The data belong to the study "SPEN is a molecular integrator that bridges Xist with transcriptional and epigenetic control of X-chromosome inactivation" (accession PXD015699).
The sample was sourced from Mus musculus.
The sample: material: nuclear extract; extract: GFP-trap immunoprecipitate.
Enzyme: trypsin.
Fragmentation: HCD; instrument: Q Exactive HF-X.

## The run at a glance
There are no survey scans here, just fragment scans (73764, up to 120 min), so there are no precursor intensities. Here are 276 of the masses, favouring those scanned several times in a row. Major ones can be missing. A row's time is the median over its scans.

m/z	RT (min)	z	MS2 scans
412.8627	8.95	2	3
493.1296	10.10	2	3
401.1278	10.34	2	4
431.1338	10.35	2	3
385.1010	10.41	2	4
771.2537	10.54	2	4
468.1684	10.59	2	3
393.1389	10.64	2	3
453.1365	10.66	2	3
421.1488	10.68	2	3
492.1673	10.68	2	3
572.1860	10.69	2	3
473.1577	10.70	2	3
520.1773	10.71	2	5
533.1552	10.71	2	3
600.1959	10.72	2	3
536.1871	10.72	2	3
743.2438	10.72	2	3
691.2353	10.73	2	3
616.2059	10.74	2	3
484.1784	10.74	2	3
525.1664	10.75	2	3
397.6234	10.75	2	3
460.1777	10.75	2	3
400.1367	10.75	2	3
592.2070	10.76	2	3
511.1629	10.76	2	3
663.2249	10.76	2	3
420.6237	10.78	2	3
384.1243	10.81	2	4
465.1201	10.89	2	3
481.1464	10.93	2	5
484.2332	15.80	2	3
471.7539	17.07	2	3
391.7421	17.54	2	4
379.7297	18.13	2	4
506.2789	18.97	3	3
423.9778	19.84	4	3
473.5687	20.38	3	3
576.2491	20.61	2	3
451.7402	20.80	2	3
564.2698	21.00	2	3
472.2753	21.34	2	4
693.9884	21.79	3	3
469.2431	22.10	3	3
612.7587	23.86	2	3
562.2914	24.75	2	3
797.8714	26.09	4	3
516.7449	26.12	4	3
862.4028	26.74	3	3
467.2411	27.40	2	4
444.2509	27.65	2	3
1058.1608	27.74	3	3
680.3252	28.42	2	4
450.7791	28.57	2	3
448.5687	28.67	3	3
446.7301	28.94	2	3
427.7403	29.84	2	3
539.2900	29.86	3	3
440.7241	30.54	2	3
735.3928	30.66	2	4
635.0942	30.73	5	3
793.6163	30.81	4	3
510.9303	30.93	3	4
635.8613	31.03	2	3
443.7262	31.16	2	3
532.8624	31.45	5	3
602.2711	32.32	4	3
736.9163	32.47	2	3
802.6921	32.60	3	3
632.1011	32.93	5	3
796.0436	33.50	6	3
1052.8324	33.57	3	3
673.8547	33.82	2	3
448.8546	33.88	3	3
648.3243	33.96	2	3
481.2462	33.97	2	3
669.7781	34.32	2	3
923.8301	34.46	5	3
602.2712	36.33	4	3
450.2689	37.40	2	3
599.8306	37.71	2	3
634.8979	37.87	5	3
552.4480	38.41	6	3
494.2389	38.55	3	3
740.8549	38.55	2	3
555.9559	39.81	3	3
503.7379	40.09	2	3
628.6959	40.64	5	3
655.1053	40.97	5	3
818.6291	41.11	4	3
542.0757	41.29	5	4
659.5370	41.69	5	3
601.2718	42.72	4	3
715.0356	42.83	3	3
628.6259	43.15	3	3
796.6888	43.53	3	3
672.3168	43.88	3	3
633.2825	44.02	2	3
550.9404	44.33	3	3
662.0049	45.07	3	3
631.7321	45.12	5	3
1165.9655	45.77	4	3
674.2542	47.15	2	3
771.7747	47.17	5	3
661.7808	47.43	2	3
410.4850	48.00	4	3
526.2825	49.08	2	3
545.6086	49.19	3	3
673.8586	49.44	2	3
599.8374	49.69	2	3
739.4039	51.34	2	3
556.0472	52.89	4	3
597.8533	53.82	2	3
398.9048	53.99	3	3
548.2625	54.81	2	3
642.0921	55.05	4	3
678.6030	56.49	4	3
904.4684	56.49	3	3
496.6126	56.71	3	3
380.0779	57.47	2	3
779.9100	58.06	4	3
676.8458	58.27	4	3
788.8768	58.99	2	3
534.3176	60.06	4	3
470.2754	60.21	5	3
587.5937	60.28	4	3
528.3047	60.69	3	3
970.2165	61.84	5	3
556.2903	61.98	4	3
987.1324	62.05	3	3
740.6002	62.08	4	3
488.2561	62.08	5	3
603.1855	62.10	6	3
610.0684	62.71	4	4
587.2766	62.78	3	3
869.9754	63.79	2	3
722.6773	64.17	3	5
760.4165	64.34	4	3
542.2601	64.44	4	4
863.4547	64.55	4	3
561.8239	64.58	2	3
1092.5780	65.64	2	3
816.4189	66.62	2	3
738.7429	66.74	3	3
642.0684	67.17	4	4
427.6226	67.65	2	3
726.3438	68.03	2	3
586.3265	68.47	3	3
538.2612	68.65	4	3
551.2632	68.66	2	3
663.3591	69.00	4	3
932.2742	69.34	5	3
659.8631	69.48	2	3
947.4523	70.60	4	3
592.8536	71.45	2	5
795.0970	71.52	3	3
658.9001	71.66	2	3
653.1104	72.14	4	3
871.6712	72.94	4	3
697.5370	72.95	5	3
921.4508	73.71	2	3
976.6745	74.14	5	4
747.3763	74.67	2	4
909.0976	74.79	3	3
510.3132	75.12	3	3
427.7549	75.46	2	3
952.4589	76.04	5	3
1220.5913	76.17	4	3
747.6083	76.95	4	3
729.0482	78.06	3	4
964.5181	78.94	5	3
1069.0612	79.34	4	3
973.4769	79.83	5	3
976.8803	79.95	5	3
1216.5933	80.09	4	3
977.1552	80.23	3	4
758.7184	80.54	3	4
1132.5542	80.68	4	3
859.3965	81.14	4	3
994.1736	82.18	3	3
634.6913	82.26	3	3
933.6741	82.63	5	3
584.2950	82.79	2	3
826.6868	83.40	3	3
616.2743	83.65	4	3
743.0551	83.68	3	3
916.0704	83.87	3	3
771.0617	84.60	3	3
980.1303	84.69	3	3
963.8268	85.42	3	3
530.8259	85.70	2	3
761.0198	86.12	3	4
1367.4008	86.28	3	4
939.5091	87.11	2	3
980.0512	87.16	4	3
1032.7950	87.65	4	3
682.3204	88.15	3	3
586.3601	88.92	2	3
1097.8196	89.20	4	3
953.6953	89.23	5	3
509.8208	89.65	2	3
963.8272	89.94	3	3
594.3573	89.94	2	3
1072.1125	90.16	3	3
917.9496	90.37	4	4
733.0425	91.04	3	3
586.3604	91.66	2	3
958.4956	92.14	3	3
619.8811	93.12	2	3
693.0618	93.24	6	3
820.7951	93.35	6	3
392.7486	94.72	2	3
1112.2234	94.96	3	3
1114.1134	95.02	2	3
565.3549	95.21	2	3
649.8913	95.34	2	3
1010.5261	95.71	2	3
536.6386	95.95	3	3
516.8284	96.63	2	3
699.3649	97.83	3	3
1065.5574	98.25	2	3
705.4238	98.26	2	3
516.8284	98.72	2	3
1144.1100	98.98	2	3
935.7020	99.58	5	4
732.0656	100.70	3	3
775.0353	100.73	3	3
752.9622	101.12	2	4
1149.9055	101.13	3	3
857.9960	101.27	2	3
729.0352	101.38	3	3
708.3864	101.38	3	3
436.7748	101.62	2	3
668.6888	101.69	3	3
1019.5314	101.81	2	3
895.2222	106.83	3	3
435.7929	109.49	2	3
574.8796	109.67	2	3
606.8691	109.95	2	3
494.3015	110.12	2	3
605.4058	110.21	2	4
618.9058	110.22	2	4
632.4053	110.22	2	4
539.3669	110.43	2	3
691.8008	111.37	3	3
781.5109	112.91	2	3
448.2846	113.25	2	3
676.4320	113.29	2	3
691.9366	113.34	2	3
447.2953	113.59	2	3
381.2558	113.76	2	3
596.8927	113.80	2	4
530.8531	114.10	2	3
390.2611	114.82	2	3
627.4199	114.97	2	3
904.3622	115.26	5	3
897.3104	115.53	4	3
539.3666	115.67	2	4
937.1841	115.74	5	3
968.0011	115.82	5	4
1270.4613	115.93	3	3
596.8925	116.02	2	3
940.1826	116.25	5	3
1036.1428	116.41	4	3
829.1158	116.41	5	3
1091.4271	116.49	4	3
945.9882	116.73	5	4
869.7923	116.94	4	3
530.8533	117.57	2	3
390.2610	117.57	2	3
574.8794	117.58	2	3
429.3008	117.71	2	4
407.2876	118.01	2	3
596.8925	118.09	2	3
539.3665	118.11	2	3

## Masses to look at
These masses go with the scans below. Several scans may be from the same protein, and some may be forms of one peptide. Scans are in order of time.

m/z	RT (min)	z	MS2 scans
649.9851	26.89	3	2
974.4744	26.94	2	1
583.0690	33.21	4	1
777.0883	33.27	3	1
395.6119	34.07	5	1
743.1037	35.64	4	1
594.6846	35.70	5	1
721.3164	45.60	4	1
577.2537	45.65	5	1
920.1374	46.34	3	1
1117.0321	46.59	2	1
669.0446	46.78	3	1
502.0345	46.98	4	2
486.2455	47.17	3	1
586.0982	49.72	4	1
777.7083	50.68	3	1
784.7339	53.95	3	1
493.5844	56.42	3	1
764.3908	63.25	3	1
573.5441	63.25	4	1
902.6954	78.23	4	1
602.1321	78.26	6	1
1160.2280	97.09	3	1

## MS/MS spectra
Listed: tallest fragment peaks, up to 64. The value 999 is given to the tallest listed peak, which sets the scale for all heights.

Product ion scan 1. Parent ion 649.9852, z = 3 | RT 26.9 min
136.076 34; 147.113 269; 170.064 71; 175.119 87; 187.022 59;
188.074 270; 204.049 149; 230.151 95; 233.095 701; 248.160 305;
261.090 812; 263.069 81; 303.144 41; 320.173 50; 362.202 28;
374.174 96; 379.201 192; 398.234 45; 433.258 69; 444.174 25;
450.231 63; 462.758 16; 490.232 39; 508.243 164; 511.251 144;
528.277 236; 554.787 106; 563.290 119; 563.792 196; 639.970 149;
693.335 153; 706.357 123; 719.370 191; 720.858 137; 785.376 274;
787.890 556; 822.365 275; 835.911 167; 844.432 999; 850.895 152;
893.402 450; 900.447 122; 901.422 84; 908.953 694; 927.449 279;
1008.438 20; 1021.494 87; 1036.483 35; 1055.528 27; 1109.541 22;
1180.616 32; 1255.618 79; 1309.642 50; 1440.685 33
Annotation: 147.11 -> y(1), 248.16 -> y(2), 379.20 -> y(3), 508.24 -> y(4), 822.37 -> y(7), 893.40 -> y(8), 1021.49 -> y(9), 511.25 -> y(9)²⁺, 1255.62 -> y(11), 706.36 -> y(12)²⁺, 787.89 -> y(13)²⁺, 844.43 -> y(14)²⁺, 563.29 -> y(14)³⁺, 908.95 -> y(15)²⁺, 261.09 -> b(2), 374.17 -> b(3), 693.34 -> b(5), 927.45 -> b(7), 528.28 -> b(8)²⁺, 563.79 -> b(9)²⁺, 720.86 -> b(12)²⁺, 785.38 -> b(13)²⁺, 850.90 -> b(14)²⁺, 901.42 -> b(15)²⁺, 230.15 -> y(2)-H2O, 490.23 -> y(4)-H2O, 835.91 -> y(14)-NH3²⁺, 900.45 -> y(15)-NH3²⁺, 554.79 -> b(9)-H2O²⁺, 233.10 -> a(2), 320.17 -> int(YR), 433.26 -> int(IYR), 444.17 -> int(NAEE), 136.08 -> immonium Y
Best hit: MEIYRPHKANAEEMTK (99%)
From: Histone deacetylase 1 (Hdac1, O09106)

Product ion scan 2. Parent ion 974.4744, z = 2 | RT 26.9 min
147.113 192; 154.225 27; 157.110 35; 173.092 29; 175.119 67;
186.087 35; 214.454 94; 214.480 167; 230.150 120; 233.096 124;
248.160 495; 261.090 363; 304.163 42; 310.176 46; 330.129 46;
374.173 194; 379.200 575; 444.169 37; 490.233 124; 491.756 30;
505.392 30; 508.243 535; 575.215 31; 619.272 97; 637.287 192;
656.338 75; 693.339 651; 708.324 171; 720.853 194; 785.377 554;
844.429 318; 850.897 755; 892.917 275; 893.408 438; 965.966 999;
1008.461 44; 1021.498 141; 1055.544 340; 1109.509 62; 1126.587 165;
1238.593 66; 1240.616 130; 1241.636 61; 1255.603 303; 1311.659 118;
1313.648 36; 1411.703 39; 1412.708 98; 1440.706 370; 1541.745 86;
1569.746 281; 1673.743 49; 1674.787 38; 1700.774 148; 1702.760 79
Same neutral mass as scan 1, at another charge and at about the same time. Recurring here: scan 1's y(1), y(2), y(3), y(4), y(8), y(9), y(11) and y(14)²⁺.
Annotation: 147.11 -> y(1), 248.16 -> y(2), 379.20 -> y(3), 508.24 -> y(4), 637.29 -> y(5), 708.32 -> y(6), 893.41 -> y(8), 1021.50 -> y(9), 1255.60 -> y(11), 1411.70 -> y(12), 844.43 -> y(14)²⁺, 261.09 -> b(2), 374.17 -> b(3), 693.34 -> b(5), 1055.54 -> b(8), 1126.59 -> b(9), 1240.62 -> b(10), 1311.66 -> b(11), 656.34 -> b(11)²⁺, 1440.71 -> b(12), 720.85 -> b(12)²⁺, 1569.75 -> b(13), 785.38 -> b(13)²⁺, 1700.77 -> b(14), 850.90 -> b(14)²⁺, 230.15 -> y(2)-H2O, 490.23 -> y(4)-H2O, 619.27 -> y(5)-H2O, 1238.59 -> y(11)-NH3, 892.92 -> b(15)-NH3²⁺, 233.10 -> a(2), 1412.71 -> a(12), 1541.75 -> a(13), 965.97 -> p-NH3²⁺, 186.09 -> int(AN), 330.13 -> int(AEE), 444.17 -> int(NAEE)
Best hit: MEIYRPHKANAEEMTK (99%)
From: Histone deacetylase 1 (Hdac1, O09106)

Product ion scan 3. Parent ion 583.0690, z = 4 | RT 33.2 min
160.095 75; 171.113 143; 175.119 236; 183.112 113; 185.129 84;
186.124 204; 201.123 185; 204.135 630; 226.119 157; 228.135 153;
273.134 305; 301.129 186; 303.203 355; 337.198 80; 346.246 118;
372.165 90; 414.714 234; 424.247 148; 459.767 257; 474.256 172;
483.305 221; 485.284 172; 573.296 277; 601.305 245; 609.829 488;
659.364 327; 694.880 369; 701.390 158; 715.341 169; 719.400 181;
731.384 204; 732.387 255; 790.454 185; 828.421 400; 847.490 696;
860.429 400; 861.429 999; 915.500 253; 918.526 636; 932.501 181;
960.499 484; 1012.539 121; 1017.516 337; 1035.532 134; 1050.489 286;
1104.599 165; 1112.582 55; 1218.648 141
Annotation: 346.25 -> y(3), 483.31 -> y(4), 847.49 -> y(8), 424.25 -> y(8)²⁺, 918.53 -> y(9), 459.77 -> y(9)²⁺, 1104.60 -> y(10), 1218.65 -> y(11), 609.83 -> y(11)²⁺, 659.36 -> y(12)²⁺, 694.88 -> y(13)²⁺, 701.39 -> y(19)³⁺, 228.14 -> b(2), 828.42 -> b(7), 414.71 -> b(7)²⁺, 1012.54 -> b(9), 601.31 -> y(11)-NH3²⁺, 171.11 -> int(AV), 185.13 -> int(IA), 273.13 -> int(NW-CO), 301.13 -> int(NW), 337.20 -> int(HAK), 372.17 -> int(NWA), 474.26 -> int(HHAK)
Best hit: LNKQQTDIAVNWAGGLHHAKK (99%)
From: Histone deacetylase 1 (Hdac1, O09106)

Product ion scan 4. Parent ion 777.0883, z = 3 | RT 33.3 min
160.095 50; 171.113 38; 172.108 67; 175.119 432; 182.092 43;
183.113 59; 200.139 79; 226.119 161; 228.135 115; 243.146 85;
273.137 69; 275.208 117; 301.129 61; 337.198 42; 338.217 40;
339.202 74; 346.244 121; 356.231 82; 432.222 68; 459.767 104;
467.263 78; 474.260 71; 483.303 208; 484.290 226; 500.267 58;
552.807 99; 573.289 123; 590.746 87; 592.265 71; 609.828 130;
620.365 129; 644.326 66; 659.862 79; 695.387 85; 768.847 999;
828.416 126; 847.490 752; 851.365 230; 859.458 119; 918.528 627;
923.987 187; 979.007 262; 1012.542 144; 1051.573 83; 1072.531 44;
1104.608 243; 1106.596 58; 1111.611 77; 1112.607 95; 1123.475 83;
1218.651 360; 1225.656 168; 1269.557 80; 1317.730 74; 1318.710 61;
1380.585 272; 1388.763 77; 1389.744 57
Same neutral mass as scan 3, in a different charge state and at about the same time. The peaks in common include that scan's y(3), y(4), y(8), y(9), y(9)²⁺, y(10), y(11) and y(11)²⁺.
Annotation: 275.21 -> y(2), 346.24 -> y(3), 483.30 -> y(4), 620.37 -> y(5), 847.49 -> y(8), 918.53 -> y(9), 459.77 -> y(9)²⁺, 1104.61 -> y(10), 552.81 -> y(10)²⁺, 1218.65 -> y(11), 609.83 -> y(11)²⁺, 1317.73 -> y(12), 1388.76 -> y(13), 859.46 -> y(16)²⁺, 1051.57 -> y(19)²⁺, 228.14 -> b(2), 356.23 -> b(3), 484.29 -> b(4), 828.42 -> b(7), 1012.54 -> b(9), 1111.61 -> b(10), 1225.66 -> b(11), 923.99 -> b(17)²⁺, 979.01 -> y(18)-NH3²⁺, 338.22 -> b(3)-H2O, 339.20 -> b(3)-NH3, 467.26 -> b(4)-NH3, 695.39 -> b(6)-H2O, 200.14 -> a(2), 171.11 -> int(AV), 243.15 -> int(NK), 273.14 -> int(NW-CO), 301.13 -> int(NW), 337.20 -> int(HAK), 474.26 -> int(HHAK), 1112.61 -> b(10) M+1
Best hit: LNKQQTDIAVNWAGGLHHAKK (99%)
From: Histone deacetylase 1 (Hdac1, O09106)

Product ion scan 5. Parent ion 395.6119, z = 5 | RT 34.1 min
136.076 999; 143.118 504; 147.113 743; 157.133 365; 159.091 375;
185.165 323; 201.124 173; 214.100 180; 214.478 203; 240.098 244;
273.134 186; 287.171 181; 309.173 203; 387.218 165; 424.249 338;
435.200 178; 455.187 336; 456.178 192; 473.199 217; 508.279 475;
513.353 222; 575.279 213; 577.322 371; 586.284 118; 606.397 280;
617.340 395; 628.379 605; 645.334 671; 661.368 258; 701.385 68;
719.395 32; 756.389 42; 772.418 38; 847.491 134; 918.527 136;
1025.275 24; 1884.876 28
Compared with scan 4, the neutral mass is about 355.22 Da lighter. The peaks in common include that scan's y(8) and y(9). Moved by the same mass: scan 4's b(7) to 473.20 (b(4) here), b(10) to 756.39 (b(7) here).
Annotation: 147.11 -> y(1), 847.49 -> y(8), 424.25 -> y(8)²⁺, 918.53 -> y(9), 473.20 -> b(4), 586.28 -> b(5), 756.39 -> b(7), 240.10 -> b(2)-NH3, 455.19 -> b(4)-H2O, 456.18 -> b(4)-NH3, 159.09 -> immonium W
Best hit: QQTDIAVNWAGGLHHAKK (90%)
From: Histone deacetylase 1 (Hdac1, O09106)

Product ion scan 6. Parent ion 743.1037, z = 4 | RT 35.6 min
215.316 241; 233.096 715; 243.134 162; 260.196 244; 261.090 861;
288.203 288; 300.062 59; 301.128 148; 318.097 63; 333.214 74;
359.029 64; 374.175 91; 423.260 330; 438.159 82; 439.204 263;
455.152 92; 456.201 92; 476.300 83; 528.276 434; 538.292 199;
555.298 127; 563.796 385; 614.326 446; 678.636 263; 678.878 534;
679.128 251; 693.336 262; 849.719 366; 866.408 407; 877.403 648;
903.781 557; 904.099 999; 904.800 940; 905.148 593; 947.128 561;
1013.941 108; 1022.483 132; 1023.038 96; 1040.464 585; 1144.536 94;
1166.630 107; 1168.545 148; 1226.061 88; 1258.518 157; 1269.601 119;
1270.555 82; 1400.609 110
Compared with scan 2, the neutral mass is about 1021.45 Da heavier. Recurring here: that scan's b(2), b(3) and b(5). Moved by the same mass: scan 2's y(1) to 1168.55 (y(9) here), y(2) to 1269.60 (y(10) here).
Annotation: 260.20 -> y(2), 423.26 -> y(3), 538.29 -> y(4), 877.40 -> y(7), 439.20 -> y(7)²⁺, 1040.46 -> y(8), 1168.55 -> y(9), 1269.60 -> y(10), 903.78 -> y(22)³⁺, 261.09 -> b(2), 374.18 -> b(3), 693.34 -> b(5), 528.28 -> b(8)²⁺, 563.80 -> b(9)²⁺, 849.72 -> b(21)³⁺, 233.10 -> a(2), 243.13 -> int(EI), 301.13 -> int(YH), 455.15 -> int(HSDD)
Best hit: MEIYRPHKANAEEMTKYHSDDYIK (99%)
From: Histone deacetylase 1 (Hdac1, O09106)

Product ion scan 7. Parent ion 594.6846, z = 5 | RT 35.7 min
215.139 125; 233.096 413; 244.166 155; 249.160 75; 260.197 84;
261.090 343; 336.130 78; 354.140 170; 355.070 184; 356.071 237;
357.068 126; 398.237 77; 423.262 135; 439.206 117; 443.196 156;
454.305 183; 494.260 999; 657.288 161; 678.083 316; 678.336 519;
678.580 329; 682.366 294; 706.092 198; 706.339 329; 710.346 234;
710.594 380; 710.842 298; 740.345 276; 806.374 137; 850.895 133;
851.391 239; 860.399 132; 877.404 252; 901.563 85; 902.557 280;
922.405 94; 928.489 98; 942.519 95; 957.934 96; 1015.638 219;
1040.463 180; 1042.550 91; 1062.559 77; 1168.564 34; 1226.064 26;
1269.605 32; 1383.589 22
The same neutral mass as scan 6, at another charge and at about the same time. The peaks in common include that scan's b(2), y(2), y(3), y(7), y(7)²⁺, y(8), y(9) and y(10).
Annotation: 260.20 -> y(2), 423.26 -> y(3), 740.35 -> y(6), 877.40 -> y(7), 439.21 -> y(7)²⁺, 1040.46 -> y(8), 1168.56 -> y(9), 1269.61 -> y(10), 922.41 -> y(15)²⁺, 957.93 -> y(16)²⁺, 261.09 -> b(2), 850.90 -> b(14)²⁺, 233.10 -> a(2), 851.39 -> b(14)²⁺ M+1
Best hit: MEIYRPHKANAEEMTKYHSDDYIK (90%)
From: Histone deacetylase 1 (Hdac1, O09106)

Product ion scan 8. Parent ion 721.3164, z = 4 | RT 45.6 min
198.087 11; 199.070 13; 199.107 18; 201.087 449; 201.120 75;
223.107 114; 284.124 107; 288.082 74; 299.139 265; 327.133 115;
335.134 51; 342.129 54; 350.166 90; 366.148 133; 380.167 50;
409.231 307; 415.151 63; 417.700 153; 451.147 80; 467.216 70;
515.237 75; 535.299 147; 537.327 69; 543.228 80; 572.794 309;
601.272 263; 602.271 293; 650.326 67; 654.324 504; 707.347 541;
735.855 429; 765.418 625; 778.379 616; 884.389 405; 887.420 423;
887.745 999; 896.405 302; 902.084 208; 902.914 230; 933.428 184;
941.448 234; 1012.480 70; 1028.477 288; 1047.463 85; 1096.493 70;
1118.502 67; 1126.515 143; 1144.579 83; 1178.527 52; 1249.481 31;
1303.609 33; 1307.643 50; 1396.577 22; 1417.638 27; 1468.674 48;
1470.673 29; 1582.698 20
Annotation: 409.23 -> y(3), 537.33 -> y(4), 765.42 -> y(6), 1144.58 -> y(10), 572.79 -> y(10)²⁺, 1307.64 -> y(11), 654.32 -> y(11)²⁺, 735.86 -> y(12)²⁺, 902.91 -> y(15)²⁺, 366.15 -> b(3), 1249.48 -> b(11), 288.08 -> int(DGD), 335.13 -> int(GNY), 380.17 -> int(GQGH), 451.15 -> int(YDGD)
Best hit: VCYYYDGDVGNYYYGQGHPMKPHR (90%)
From: Histone deacetylase 1 (Hdac1, O09106)
Another precursor seems to contribute: AMRENPYANAGKNPDEVSYAGDNFVR [z=4] - 535.30 -> y(4), 602.27 -> b(5), 650.33 -> y(5), 707.35 -> y(6), 778.38 -> y(7), 933.43 -> b(8), 941.45 -> y(8), 1028.48 -> y(9), 1047.46 -> b(9), 1118.50 -> b(10), 1468.67 -> y(13)

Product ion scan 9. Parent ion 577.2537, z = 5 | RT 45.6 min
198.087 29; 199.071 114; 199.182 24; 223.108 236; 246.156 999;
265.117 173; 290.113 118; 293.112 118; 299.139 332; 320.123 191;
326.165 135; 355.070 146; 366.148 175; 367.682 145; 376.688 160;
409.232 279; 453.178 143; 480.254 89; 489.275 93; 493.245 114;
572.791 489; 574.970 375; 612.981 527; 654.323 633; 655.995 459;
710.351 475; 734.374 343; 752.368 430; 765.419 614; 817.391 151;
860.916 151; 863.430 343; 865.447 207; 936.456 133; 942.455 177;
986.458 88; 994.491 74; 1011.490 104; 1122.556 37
Same neutral mass as scan 8, in a different charge state and at about the same time. Shared peaks include scan 8's b(3), y(3), y(6), y(10)²⁺ and y(11)²⁺.
Annotation: 409.23 -> y(3), 765.42 -> y(6), 480.25 -> y(8)²⁺, 572.79 -> y(10)²⁺, 654.32 -> y(11)²⁺, 817.39 -> y(13)²⁺, 366.15 -> b(3)
Best hit: VCYYYDGDVGNYYYGQGHPMKPHR (90%)
From: Histone deacetylase 1 (Hdac1, O09106)

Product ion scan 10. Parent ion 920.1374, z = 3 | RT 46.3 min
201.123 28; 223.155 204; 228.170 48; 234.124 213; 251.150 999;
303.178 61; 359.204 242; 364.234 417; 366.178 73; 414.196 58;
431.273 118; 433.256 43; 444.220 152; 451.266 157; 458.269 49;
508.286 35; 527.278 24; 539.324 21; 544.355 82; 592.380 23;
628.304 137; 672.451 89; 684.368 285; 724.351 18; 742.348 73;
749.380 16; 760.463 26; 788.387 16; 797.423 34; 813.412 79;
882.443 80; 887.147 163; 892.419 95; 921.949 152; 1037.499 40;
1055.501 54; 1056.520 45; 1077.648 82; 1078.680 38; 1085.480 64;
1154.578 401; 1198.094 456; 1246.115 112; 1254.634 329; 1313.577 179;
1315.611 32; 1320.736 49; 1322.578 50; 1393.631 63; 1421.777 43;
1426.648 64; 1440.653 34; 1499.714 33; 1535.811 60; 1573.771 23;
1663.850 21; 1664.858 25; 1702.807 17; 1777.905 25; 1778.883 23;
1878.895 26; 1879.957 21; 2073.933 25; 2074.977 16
Annotation: 303.18 -> y(2), 431.27 -> y(3), 544.36 -> y(4), 672.45 -> y(5), 1077.65 -> y(8), 539.32 -> y(8)²⁺, 1320.74 -> y(10), 1421.78 -> y(11), 1535.81 -> y(12), 1663.85 -> y(13), 1777.91 -> y(14), 1154.58 -> y(19)²⁺, 1198.09 -> y(20)²⁺, 1254.63 -> y(21)²⁺, 882.44 -> y(22)³⁺, 251.15 -> b(2), 364.23 -> b(3), 451.27 -> b(4), 749.38 -> b(7), 1246.12 -> y(21)-NH3²⁺, 433.26 -> b(4)-H2O, 223.16 -> a(2), 201.12 -> int(IS), 1664.86 -> y(13) M+1
Best hit: LHISPSNMTNQNTNEYLEKIKQR (99%)
From: Histone deacetylase 1 (Hdac1, O09106)

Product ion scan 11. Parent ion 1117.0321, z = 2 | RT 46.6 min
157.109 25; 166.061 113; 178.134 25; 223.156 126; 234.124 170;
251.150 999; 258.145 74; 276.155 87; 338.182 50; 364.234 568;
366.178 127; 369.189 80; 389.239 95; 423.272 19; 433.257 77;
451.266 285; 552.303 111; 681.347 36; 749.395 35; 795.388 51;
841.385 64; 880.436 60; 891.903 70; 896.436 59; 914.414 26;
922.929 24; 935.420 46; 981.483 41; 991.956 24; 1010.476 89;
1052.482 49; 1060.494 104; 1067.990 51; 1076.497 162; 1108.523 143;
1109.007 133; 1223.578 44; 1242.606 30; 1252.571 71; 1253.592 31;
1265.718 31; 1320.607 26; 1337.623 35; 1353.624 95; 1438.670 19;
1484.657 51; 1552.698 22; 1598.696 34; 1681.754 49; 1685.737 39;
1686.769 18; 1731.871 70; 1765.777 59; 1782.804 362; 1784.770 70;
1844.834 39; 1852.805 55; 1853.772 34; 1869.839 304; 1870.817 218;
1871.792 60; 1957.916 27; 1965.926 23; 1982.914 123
Against scan 10, the neutral mass is about 525.34 Da lighter. Recurring here: scan 10's b(2), b(3), b(4) and b(7). Shifted by that mass: that scan's y(8) to 552.30 (y(4) here), y(10) to 795.39 (y(6) here), y(11) to 896.44 (y(7) here), y(12) to 1010.48 (y(8) here), y(14) to 1252.57 (y(10) here).
Annotation: 276.16 -> y(2), 389.24 -> y(3), 552.30 -> y(4), 681.35 -> y(5), 795.39 -> y(6), 896.44 -> y(7), 1010.48 -> y(8), 1252.57 -> y(10), 1353.62 -> y(11), 1484.66 -> y(12), 1598.70 -> y(13), 1685.74 -> y(14), 1782.80 -> y(15), 891.90 -> y(15)²⁺, 1869.84 -> y(16), 935.42 -> y(16)²⁺, 1982.91 -> y(17), 991.96 -> y(17)²⁺, 1060.49 -> y(18)²⁺, 251.15 -> b(2), 364.23 -> b(3), 451.27 -> b(4), 749.40 -> b(7), 880.44 -> b(8), 981.48 -> b(9), 1223.58 -> b(11), 1337.62 -> b(12), 1438.67 -> b(13), 1552.70 -> b(14), 1681.75 -> b(15), 841.39 -> b(15)²⁺, 1844.83 -> b(16), 922.93 -> b(16)²⁺, 1957.92 -> b(17), 258.15 -> y(2)-H2O, 1765.78 -> y(15)-NH3, 1852.81 -> y(16)-NH3, 433.26 -> b(4)-H2O, 1320.61 -> b(12)-NH3, 914.41 -> b(16)-NH3²⁺, 223.16 -> a(2), 423.27 -> a(4), 1108.52 -> p-NH3²⁺, 338.18 -> int(HIS)
Best hit: LHISPSNMTNQNTNEYLEK (99%)
From: Histone deacetylase 1 (Hdac1, O09106)

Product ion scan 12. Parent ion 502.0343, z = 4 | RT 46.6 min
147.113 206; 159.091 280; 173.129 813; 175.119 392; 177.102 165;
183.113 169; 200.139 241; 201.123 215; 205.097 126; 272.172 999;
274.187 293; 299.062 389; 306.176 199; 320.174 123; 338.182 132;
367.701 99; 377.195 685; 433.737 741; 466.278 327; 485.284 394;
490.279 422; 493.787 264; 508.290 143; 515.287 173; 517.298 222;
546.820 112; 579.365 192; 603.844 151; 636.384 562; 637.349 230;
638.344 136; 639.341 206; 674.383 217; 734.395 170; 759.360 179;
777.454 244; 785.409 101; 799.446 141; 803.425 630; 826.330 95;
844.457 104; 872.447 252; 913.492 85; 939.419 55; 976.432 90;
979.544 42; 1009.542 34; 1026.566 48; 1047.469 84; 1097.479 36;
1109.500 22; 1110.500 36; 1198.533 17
Annotation: 147.11 -> y(1), 466.28 -> y(3), 579.37 -> y(4), 636.38 -> y(5), 799.45 -> y(6), 913.49 -> y(7), 1026.57 -> y(8), 201.12 -> b(3)²⁺, 639.34 -> b(5), 320.17 -> b(5)²⁺, 377.20 -> b(6)²⁺, 433.74 -> b(7)²⁺, 979.54 -> b(8), 490.28 -> b(8)²⁺, 546.82 -> b(9)²⁺, 603.84 -> b(10)²⁺, 1009.54 -> y(8)-NH3
Best hit: IRMTHNLLLNYGLYRK (99%)
From: Histone deacetylase 1 (Hdac1, O09106) (or a close relative)

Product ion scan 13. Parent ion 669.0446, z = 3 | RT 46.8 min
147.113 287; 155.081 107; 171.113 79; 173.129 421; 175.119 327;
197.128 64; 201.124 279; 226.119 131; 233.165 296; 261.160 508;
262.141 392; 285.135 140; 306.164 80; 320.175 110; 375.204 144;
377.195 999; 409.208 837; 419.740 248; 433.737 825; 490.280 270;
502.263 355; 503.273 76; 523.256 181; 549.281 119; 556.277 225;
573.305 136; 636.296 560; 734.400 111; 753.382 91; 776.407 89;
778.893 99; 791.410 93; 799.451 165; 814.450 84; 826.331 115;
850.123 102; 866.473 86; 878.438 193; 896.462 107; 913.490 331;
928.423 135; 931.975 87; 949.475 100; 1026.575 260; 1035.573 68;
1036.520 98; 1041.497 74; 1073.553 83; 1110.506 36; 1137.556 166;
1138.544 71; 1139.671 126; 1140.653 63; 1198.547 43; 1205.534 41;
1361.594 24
Same neutral mass as scan 12, at another charge and at about the same time. Shared peaks include that scan's b(5)²⁺, b(6)²⁺, b(7)²⁺, b(8)²⁺, y(1), y(6), y(7) and y(8).
Annotation: 147.11 -> y(1), 799.45 -> y(6), 913.49 -> y(7), 1026.58 -> y(8), 1139.67 -> y(9), 201.12 -> b(3)²⁺, 320.18 -> b(5)²⁺, 753.38 -> b(6), 377.20 -> b(6)²⁺, 866.47 -> b(7), 433.74 -> b(7)²⁺, 490.28 -> b(8)²⁺, 896.46 -> y(7)-NH3
Best hit: IRMTHNLLLNYGLYRK (99%)
From: Histone deacetylase 1 (Hdac1, O09106) (or a close relative)

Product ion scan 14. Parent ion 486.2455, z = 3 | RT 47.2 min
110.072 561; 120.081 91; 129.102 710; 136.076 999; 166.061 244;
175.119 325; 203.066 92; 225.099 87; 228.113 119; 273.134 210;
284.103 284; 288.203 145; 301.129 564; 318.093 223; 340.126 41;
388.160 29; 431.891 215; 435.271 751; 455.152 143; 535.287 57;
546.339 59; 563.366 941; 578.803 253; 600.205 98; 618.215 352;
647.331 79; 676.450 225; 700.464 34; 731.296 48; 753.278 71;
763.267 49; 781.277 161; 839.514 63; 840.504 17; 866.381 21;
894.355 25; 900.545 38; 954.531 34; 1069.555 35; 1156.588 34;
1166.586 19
Annotation: 175.12 -> y(1), 288.20 -> y(2), 435.27 -> y(3), 563.37 -> y(4), 676.45 -> y(5), 839.51 -> y(6), 535.29 -> y(8)²⁺, 1156.59 -> y(9), 578.80 -> y(9)²⁺, 647.33 -> y(10)²⁺, 431.89 -> y(10)³⁺, 301.13 -> b(2), 388.16 -> b(3), 618.22 -> b(5), 781.28 -> b(6), 894.36 -> b(7), 546.34 -> y(4)-NH3, 600.21 -> b(5)-H2O, 763.27 -> b(6)-H2O, 273.13 -> a(2), 753.28 -> a(6), 203.07 -> int(SD), 225.10 -> int(HS), 318.09 -> int(SDD), 340.13 -> int(HSD), 455.15 -> int(HSDD), 110.07 -> immonium H, 120.08 -> immonium F, 136.08 -> immonium Y
Best hit: YHSDDYIKFLR (99%)
From: Histone deacetylase 1 (Hdac1, O09106)

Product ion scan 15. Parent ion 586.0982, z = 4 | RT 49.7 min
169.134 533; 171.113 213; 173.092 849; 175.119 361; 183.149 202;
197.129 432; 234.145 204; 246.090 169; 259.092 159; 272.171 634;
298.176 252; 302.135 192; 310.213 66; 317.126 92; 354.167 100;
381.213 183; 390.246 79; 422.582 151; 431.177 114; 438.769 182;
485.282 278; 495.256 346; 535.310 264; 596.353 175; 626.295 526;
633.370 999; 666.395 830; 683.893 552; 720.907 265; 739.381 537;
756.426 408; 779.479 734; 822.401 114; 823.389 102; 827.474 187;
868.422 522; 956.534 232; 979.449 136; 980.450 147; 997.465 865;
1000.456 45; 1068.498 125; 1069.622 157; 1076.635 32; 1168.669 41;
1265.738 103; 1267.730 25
Annotation: 175.12 -> y(1), 272.17 -> y(2), 956.53 -> y(8), 1069.62 -> y(9), 535.31 -> y(9)²⁺, 1168.67 -> y(10), 1265.74 -> y(11), 633.37 -> y(11)²⁺, 422.58 -> y(11)³⁺, 683.89 -> y(12)²⁺, 171.11 -> b(2), 666.40 -> b(6), 779.48 -> b(7), 390.25 -> b(7)²⁺, 438.77 -> b(8)²⁺, 1076.64 -> b(10), 169.13 -> int(PV-CO), 197.13 -> int(PV), 298.18 -> int(PVT), 310.21 -> int(LPV)
Best hit: GLRPLELPVTPVIEQGNKKPR (99%)
From: Spindlin interactor and repressor of chromatin-binding protein (Spindoc, Q05AH6)

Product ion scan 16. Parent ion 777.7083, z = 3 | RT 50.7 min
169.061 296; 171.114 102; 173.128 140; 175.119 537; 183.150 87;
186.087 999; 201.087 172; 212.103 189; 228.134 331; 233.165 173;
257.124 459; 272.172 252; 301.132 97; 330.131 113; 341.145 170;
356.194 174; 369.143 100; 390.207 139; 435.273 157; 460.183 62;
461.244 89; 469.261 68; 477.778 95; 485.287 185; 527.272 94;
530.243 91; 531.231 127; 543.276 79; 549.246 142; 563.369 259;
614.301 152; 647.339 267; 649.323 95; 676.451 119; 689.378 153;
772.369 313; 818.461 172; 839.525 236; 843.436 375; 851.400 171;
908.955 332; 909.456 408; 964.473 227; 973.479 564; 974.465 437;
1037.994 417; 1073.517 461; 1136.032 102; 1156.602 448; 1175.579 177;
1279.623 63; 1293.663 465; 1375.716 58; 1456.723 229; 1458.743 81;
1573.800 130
Against scan 14, the neutral mass is about 874.39 Da heavier. The peaks in common include that scan's y(1), y(3), y(4), y(5), y(6), y(9) and y(10)²⁺.
Annotation: 175.12 -> y(1), 435.27 -> y(3), 563.37 -> y(4), 676.45 -> y(5), 839.53 -> y(6), 477.78 -> y(7)²⁺, 1156.60 -> y(9), 1293.66 -> y(10), 647.34 -> y(10)²⁺, 1456.72 -> y(11), 843.44 -> y(13)²⁺, 908.96 -> y(14)²⁺, 973.48 -> y(15)²⁺, 1037.99 -> y(16)²⁺, 1073.52 -> y(17)²⁺, 186.09 -> b(2), 257.12 -> b(3), 469.26 -> y(7)-NH3²⁺, 964.47 -> y(15)-H2O²⁺, 169.06 -> b(2)-NH3, 369.14 -> b(4)-NH3, 201.09 -> int(AE), 301.13 -> int(YH), 330.13 -> int(AEE), 909.46 -> y(14)²⁺ M+1
Best hit: ANAEEMTKYHSDDYIKFLR (99%)
From: Histone deacetylase 1 (Hdac1, O09106)

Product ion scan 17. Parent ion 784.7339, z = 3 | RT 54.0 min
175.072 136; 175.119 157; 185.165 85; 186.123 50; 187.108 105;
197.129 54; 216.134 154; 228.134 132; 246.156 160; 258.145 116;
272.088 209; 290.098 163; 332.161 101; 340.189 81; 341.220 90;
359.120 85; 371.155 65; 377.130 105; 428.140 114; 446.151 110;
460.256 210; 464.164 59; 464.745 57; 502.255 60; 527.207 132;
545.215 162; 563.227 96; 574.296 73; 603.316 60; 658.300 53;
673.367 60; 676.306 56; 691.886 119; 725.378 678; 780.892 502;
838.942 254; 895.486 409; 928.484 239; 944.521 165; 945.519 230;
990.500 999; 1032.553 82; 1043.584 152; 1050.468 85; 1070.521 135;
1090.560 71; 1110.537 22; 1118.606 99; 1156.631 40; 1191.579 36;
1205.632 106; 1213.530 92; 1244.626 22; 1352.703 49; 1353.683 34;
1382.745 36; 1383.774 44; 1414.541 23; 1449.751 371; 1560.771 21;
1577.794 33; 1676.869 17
Annotation: 175.12 -> y(1), 574.30 -> y(5), 673.37 -> y(6), 990.50 -> y(9), 1118.61 -> y(10), 1205.63 -> y(11), 603.32 -> y(11)²⁺, 1352.70 -> y(12), 1449.75 -> y(13), 725.38 -> y(13)²⁺, 1577.79 -> y(14), 1676.87 -> y(15), 838.94 -> y(15)²⁺, 895.49 -> y(16)²⁺, 175.07 -> b(2), 290.10 -> b(3), 377.13 -> b(4), 464.16 -> b(5), 563.23 -> b(6), 676.31 -> b(7), 1560.77 -> y(14)-NH3, 780.89 -> y(14)-NH3²⁺, 272.09 -> b(3)-H2O, 359.12 -> b(4)-H2O, 446.15 -> b(5)-H2O, 545.22 -> b(6)-H2O, 658.30 -> b(7)-H2O, 187.11 -> int(SV), 216.13 -> int(SK), 228.13 -> int(VQ), 332.16 -> int(PFS), 341.22 -> int(IVQ), 460.26 -> int(PFSK)
Best hit: SSDSSVIVQPFSKPGYVTNSPR (99%)
From: Zinc finger protein 280D (Znf280d, Q68FE8)

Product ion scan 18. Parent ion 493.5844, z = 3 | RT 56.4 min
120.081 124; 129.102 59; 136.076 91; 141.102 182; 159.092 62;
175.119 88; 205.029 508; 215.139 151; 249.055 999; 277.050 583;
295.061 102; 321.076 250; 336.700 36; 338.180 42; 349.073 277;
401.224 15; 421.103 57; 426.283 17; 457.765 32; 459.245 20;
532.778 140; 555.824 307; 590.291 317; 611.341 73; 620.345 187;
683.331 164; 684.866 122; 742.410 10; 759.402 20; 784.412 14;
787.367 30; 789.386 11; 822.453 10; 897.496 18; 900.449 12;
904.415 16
Annotation: 175.12 -> y(1), 338.18 -> y(5)²⁺, 459.25 -> y(7)²⁺, 532.78 -> y(8)²⁺, 590.29 -> y(9)²⁺, 683.33 -> y(10)²⁺, 787.37 -> y(6)-NH3, 900.45 -> y(7)-NH3, 120.08 -> immonium F, 159.09 -> immonium W
Best hit: LWDFIENRETR (99%)
From: E3 ubiquitin-protein ligase makorin-2 (Mkrn2, Q9ERV1)

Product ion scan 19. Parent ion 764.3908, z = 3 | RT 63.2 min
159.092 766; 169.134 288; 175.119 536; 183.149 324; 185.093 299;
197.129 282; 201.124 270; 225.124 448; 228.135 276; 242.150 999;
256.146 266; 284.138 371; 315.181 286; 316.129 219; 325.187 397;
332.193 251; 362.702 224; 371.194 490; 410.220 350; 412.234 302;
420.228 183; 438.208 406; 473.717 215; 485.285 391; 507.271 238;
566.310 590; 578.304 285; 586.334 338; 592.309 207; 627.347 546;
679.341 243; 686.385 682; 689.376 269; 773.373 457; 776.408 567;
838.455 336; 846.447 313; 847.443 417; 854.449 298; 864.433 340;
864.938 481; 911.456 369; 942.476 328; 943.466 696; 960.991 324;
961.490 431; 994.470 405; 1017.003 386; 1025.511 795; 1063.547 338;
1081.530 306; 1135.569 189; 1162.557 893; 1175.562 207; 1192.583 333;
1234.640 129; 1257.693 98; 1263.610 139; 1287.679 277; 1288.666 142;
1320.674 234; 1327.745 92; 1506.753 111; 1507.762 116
Annotation: 332.19 -> y(3), 686.39 -> y(6), 1063.55 -> y(9), 1192.58 -> y(10), 1320.67 -> y(11), 1506.75 -> y(12), 911.46 -> y(15)²⁺, 960.99 -> y(16)²⁺, 1025.51 -> y(17)²⁺, 242.15 -> b(2), 371.19 -> b(3), 1175.56 -> y(10)-NH3, 1017.00 -> y(17)-NH3²⁺, 225.12 -> b(2)-NH3, 679.34 -> b(11)-H2O²⁺, 159.09 -> immonium W, 961.49 -> y(16)²⁺ M+1, 1507.76 -> y(12) M+1
Best hit: LQEVDSLWKEFETPEKANK (99%)
From: Nucleolar protein 58 (Nop58, Q6DFW4)
Another precursor seems to contribute: SSKPVQPMSPGPWKPIPSVSPGPWKPAPSMSTASWK [z=5] - 420.23 -> y(3), 592.31 -> y(5), 627.35 -> b(6), 942.48 -> b(9), 994.47 -> y(9), 1162.56 -> y(11)

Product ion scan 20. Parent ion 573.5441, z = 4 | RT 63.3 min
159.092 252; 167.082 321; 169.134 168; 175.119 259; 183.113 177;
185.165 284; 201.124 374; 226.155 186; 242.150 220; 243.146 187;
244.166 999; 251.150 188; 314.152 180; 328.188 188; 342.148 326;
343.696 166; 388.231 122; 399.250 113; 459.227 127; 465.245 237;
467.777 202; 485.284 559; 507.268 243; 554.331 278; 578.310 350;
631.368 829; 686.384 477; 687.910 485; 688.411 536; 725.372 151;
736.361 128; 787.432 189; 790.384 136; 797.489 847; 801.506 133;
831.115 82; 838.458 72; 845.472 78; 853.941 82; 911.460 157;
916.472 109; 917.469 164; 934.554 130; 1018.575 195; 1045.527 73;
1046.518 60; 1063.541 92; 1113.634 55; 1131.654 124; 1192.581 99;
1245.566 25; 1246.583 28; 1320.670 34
The same neutral mass as scan 19, in a different charge state and at about the same time. Recurring here: that scan's b(2), y(6), y(9), y(10), y(11) and y(15)²⁺.
Annotation: 686.38 -> y(6), 343.70 -> y(6)²⁺, 787.43 -> y(7), 916.47 -> y(8), 1063.54 -> y(9), 1192.58 -> y(10), 1320.67 -> y(11), 853.94 -> y(14)²⁺, 911.46 -> y(15)²⁺, 242.15 -> b(2), 243.15 -> y(2)-H2O, 1045.53 -> y(9)-H2O, 1046.52 -> y(9)-NH3, 159.09 -> immonium W
Best hit: LQEVDSLWKEFETPEKANK (99%)
From: Nucleolar protein 58 (Nop58, Q6DFW4)

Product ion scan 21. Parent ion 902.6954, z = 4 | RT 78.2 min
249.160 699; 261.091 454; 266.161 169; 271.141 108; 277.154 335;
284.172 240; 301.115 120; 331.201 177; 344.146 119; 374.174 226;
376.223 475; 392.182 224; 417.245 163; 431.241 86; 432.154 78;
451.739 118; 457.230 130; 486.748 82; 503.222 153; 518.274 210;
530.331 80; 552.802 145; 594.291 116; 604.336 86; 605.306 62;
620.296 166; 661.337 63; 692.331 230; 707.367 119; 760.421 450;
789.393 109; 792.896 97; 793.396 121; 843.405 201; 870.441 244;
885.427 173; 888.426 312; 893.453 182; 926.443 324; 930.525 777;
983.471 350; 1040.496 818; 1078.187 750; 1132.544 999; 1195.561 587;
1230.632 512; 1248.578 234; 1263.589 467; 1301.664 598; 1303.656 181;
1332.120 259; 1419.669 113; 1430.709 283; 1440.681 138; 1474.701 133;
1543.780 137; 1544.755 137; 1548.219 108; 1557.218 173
Annotation: 284.17 -> y(2), 431.24 -> y(3), 518.27 -> y(4), 552.80 -> y(9)²⁺, 792.90 -> y(13)²⁺, 1263.59 -> y(22)²⁺, 1332.12 -> y(23)²⁺, 888.43 -> y(23)³⁺, 1040.50 -> y(27)³⁺, 1078.19 -> y(28)³⁺, 1132.54 -> y(29)³⁺, 376.22 -> b(3), 604.34 -> b(5), 266.16 -> y(2)-H2O, 1303.66 -> y(11)-NH3, 1430.71 -> b(13)-H2O, 344.15 -> int(DID), 392.18 -> int(YID), 457.23 -> int(IDID), 793.40 -> y(13)²⁺ M+1
Best hit: VLYIDIDIHHGDGVEEAFYTTDRVMTVSFHK (90%)
From: Histone deacetylase 1 (Hdac1, O09106) (or a close relative)

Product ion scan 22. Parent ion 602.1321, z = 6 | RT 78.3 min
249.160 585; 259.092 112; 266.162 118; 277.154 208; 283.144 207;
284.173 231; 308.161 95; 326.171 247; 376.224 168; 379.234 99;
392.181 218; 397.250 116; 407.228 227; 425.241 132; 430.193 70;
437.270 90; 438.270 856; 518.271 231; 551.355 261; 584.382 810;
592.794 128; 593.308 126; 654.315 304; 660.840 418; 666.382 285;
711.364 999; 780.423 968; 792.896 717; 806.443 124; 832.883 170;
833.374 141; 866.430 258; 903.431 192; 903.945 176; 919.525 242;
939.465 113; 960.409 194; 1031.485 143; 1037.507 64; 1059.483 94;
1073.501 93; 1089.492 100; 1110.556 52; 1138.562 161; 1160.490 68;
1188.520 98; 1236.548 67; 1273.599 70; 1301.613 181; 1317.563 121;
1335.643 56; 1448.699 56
Same neutral mass as scan 21, in a different charge state and at about the same time. Recurring here: scan 21's b(3), y(2), y(4) and y(13)²⁺.
Annotation: 284.17 -> y(2), 518.27 -> y(4), 660.84 -> y(11)²⁺, 711.36 -> y(12)²⁺, 792.90 -> y(13)²⁺, 866.43 -> y(14)²⁺, 376.22 -> b(3), 903.43 -> b(16)²⁺, 266.16 -> y(2)-H2O, 392.18 -> int(YID)
Best hit: VLYIDIDIHHGDGVEEAFYTTDRVMTVSFHK (90%)
From: Histone deacetylase 1 (Hdac1, O09106) (or a close relative)

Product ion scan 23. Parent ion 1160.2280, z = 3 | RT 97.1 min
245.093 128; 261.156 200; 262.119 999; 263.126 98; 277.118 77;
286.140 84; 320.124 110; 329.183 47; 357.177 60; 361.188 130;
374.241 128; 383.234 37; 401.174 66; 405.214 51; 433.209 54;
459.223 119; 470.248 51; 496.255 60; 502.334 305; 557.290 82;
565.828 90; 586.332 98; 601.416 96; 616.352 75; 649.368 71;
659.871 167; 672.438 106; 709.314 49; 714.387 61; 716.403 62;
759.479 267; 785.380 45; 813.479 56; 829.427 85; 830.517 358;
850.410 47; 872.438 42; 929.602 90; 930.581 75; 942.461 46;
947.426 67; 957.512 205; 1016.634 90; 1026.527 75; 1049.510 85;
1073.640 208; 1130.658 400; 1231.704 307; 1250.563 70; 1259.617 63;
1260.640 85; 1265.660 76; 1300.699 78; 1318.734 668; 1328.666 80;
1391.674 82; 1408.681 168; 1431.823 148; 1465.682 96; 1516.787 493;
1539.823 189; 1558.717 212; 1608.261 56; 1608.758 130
Annotation: 261.16 -> y(2), 374.24 -> y(3), 502.33 -> y(4), 672.44 -> y(6), 759.48 -> y(7), 830.52 -> y(8), 1073.64 -> y(11), 1130.66 -> y(12), 565.83 -> y(12)²⁺, 1231.70 -> y(13), 616.35 -> y(13)²⁺, 1318.73 -> y(14), 659.87 -> y(14)²⁺, 1431.82 -> y(15), 716.40 -> y(15)²⁺, 1259.62 -> y(24)²⁺, 262.12 -> b(2), 361.19 -> b(3), 813.48 -> y(8)-NH3, 1300.70 -> y(14)-H2O, 245.09 -> b(2)-NH3, 277.12 -> int(FE), 286.14 -> int(VGE), 320.12 -> int(FDG), 329.18 -> int(QLS), 433.21 -> int(FDGL), 459.22 -> int(PVFD)
Best hit: FNVGEDCPVFDGLFEFCQLSTGGSVASAVKLNK (90%)
From: Histone deacetylase 1 (Hdac1, O09106)

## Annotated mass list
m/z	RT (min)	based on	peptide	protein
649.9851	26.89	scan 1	MEIYRPHKANAEEMTK	Hdac1
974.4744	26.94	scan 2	MEIYRPHKANAEEMTK	Hdac1
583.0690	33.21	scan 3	LNKQQTDIAVNWAGGLHHAKK	Hdac1
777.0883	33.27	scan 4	LNKQQTDIAVNWAGGLHHAKK	Hdac1
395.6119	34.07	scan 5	QQTDIAVNWAGGLHHAKK	Hdac1
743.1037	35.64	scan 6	MEIYRPHKANAEEMTKYHSDDYIK	Hdac1
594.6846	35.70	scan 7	MEIYRPHKANAEEMTKYHSDDYIK	Hdac1
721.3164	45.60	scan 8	VCYYYDGDVGNYYYGQGHPMKPHR	Hdac1
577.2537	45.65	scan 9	VCYYYDGDVGNYYYGQGHPMKPHR	Hdac1
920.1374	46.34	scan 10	LHISPSNMTNQNTNEYLEKIKQR	Hdac1
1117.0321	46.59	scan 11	LHISPSNMTNQNTNEYLEK	Hdac1
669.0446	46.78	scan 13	IRMTHNLLLNYGLYRK	Hdac1 (or a close relative)
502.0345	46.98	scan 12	IRMTHNLLLNYGLYRK	Hdac1 (or a close relative)
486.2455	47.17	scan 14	YHSDDYIKFLR	Hdac1
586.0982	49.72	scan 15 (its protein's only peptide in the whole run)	GLRPLELPVTPVIEQGNKKPR	Spindoc (rests on one peptide)
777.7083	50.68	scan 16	ANAEEMTKYHSDDYIKFLR	Hdac1
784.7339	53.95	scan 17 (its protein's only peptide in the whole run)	SSDSSVIVQPFSKPGYVTNSPR	Znf280d (rests on one peptide)
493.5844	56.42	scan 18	LWDFIENRETR	Mkrn2
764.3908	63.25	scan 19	LQEVDSLWKEFETPEKANK	Nop58
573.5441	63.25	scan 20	LQEVDSLWKEFETPEKANK	Nop58
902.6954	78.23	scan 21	VLYIDIDIHHGDGVEEAFYTTDRVMTVSFHK	Hdac1 (or a close relative)
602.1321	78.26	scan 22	VLYIDIDIHHGDGVEEAFYTTDRVMTVSFHK	Hdac1 (or a close relative)
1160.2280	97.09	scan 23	FNVGEDCPVFDGLFEFCQLSTGGSVASAVKLNK	Hdac1

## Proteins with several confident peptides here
- Scans 1, 2, 3, 4, 5, 6, 7, 8, 9, 10, 11, 12, 13, 14, 16, 21, 22 and 23: 12 peptides of Histone deacetylase 1 (Hdac1, O09106). These scans cover residues 11-77, 94-144, 170-200 and 343-365 of its 482 residues. 2 of the peptides could also come from a close relative.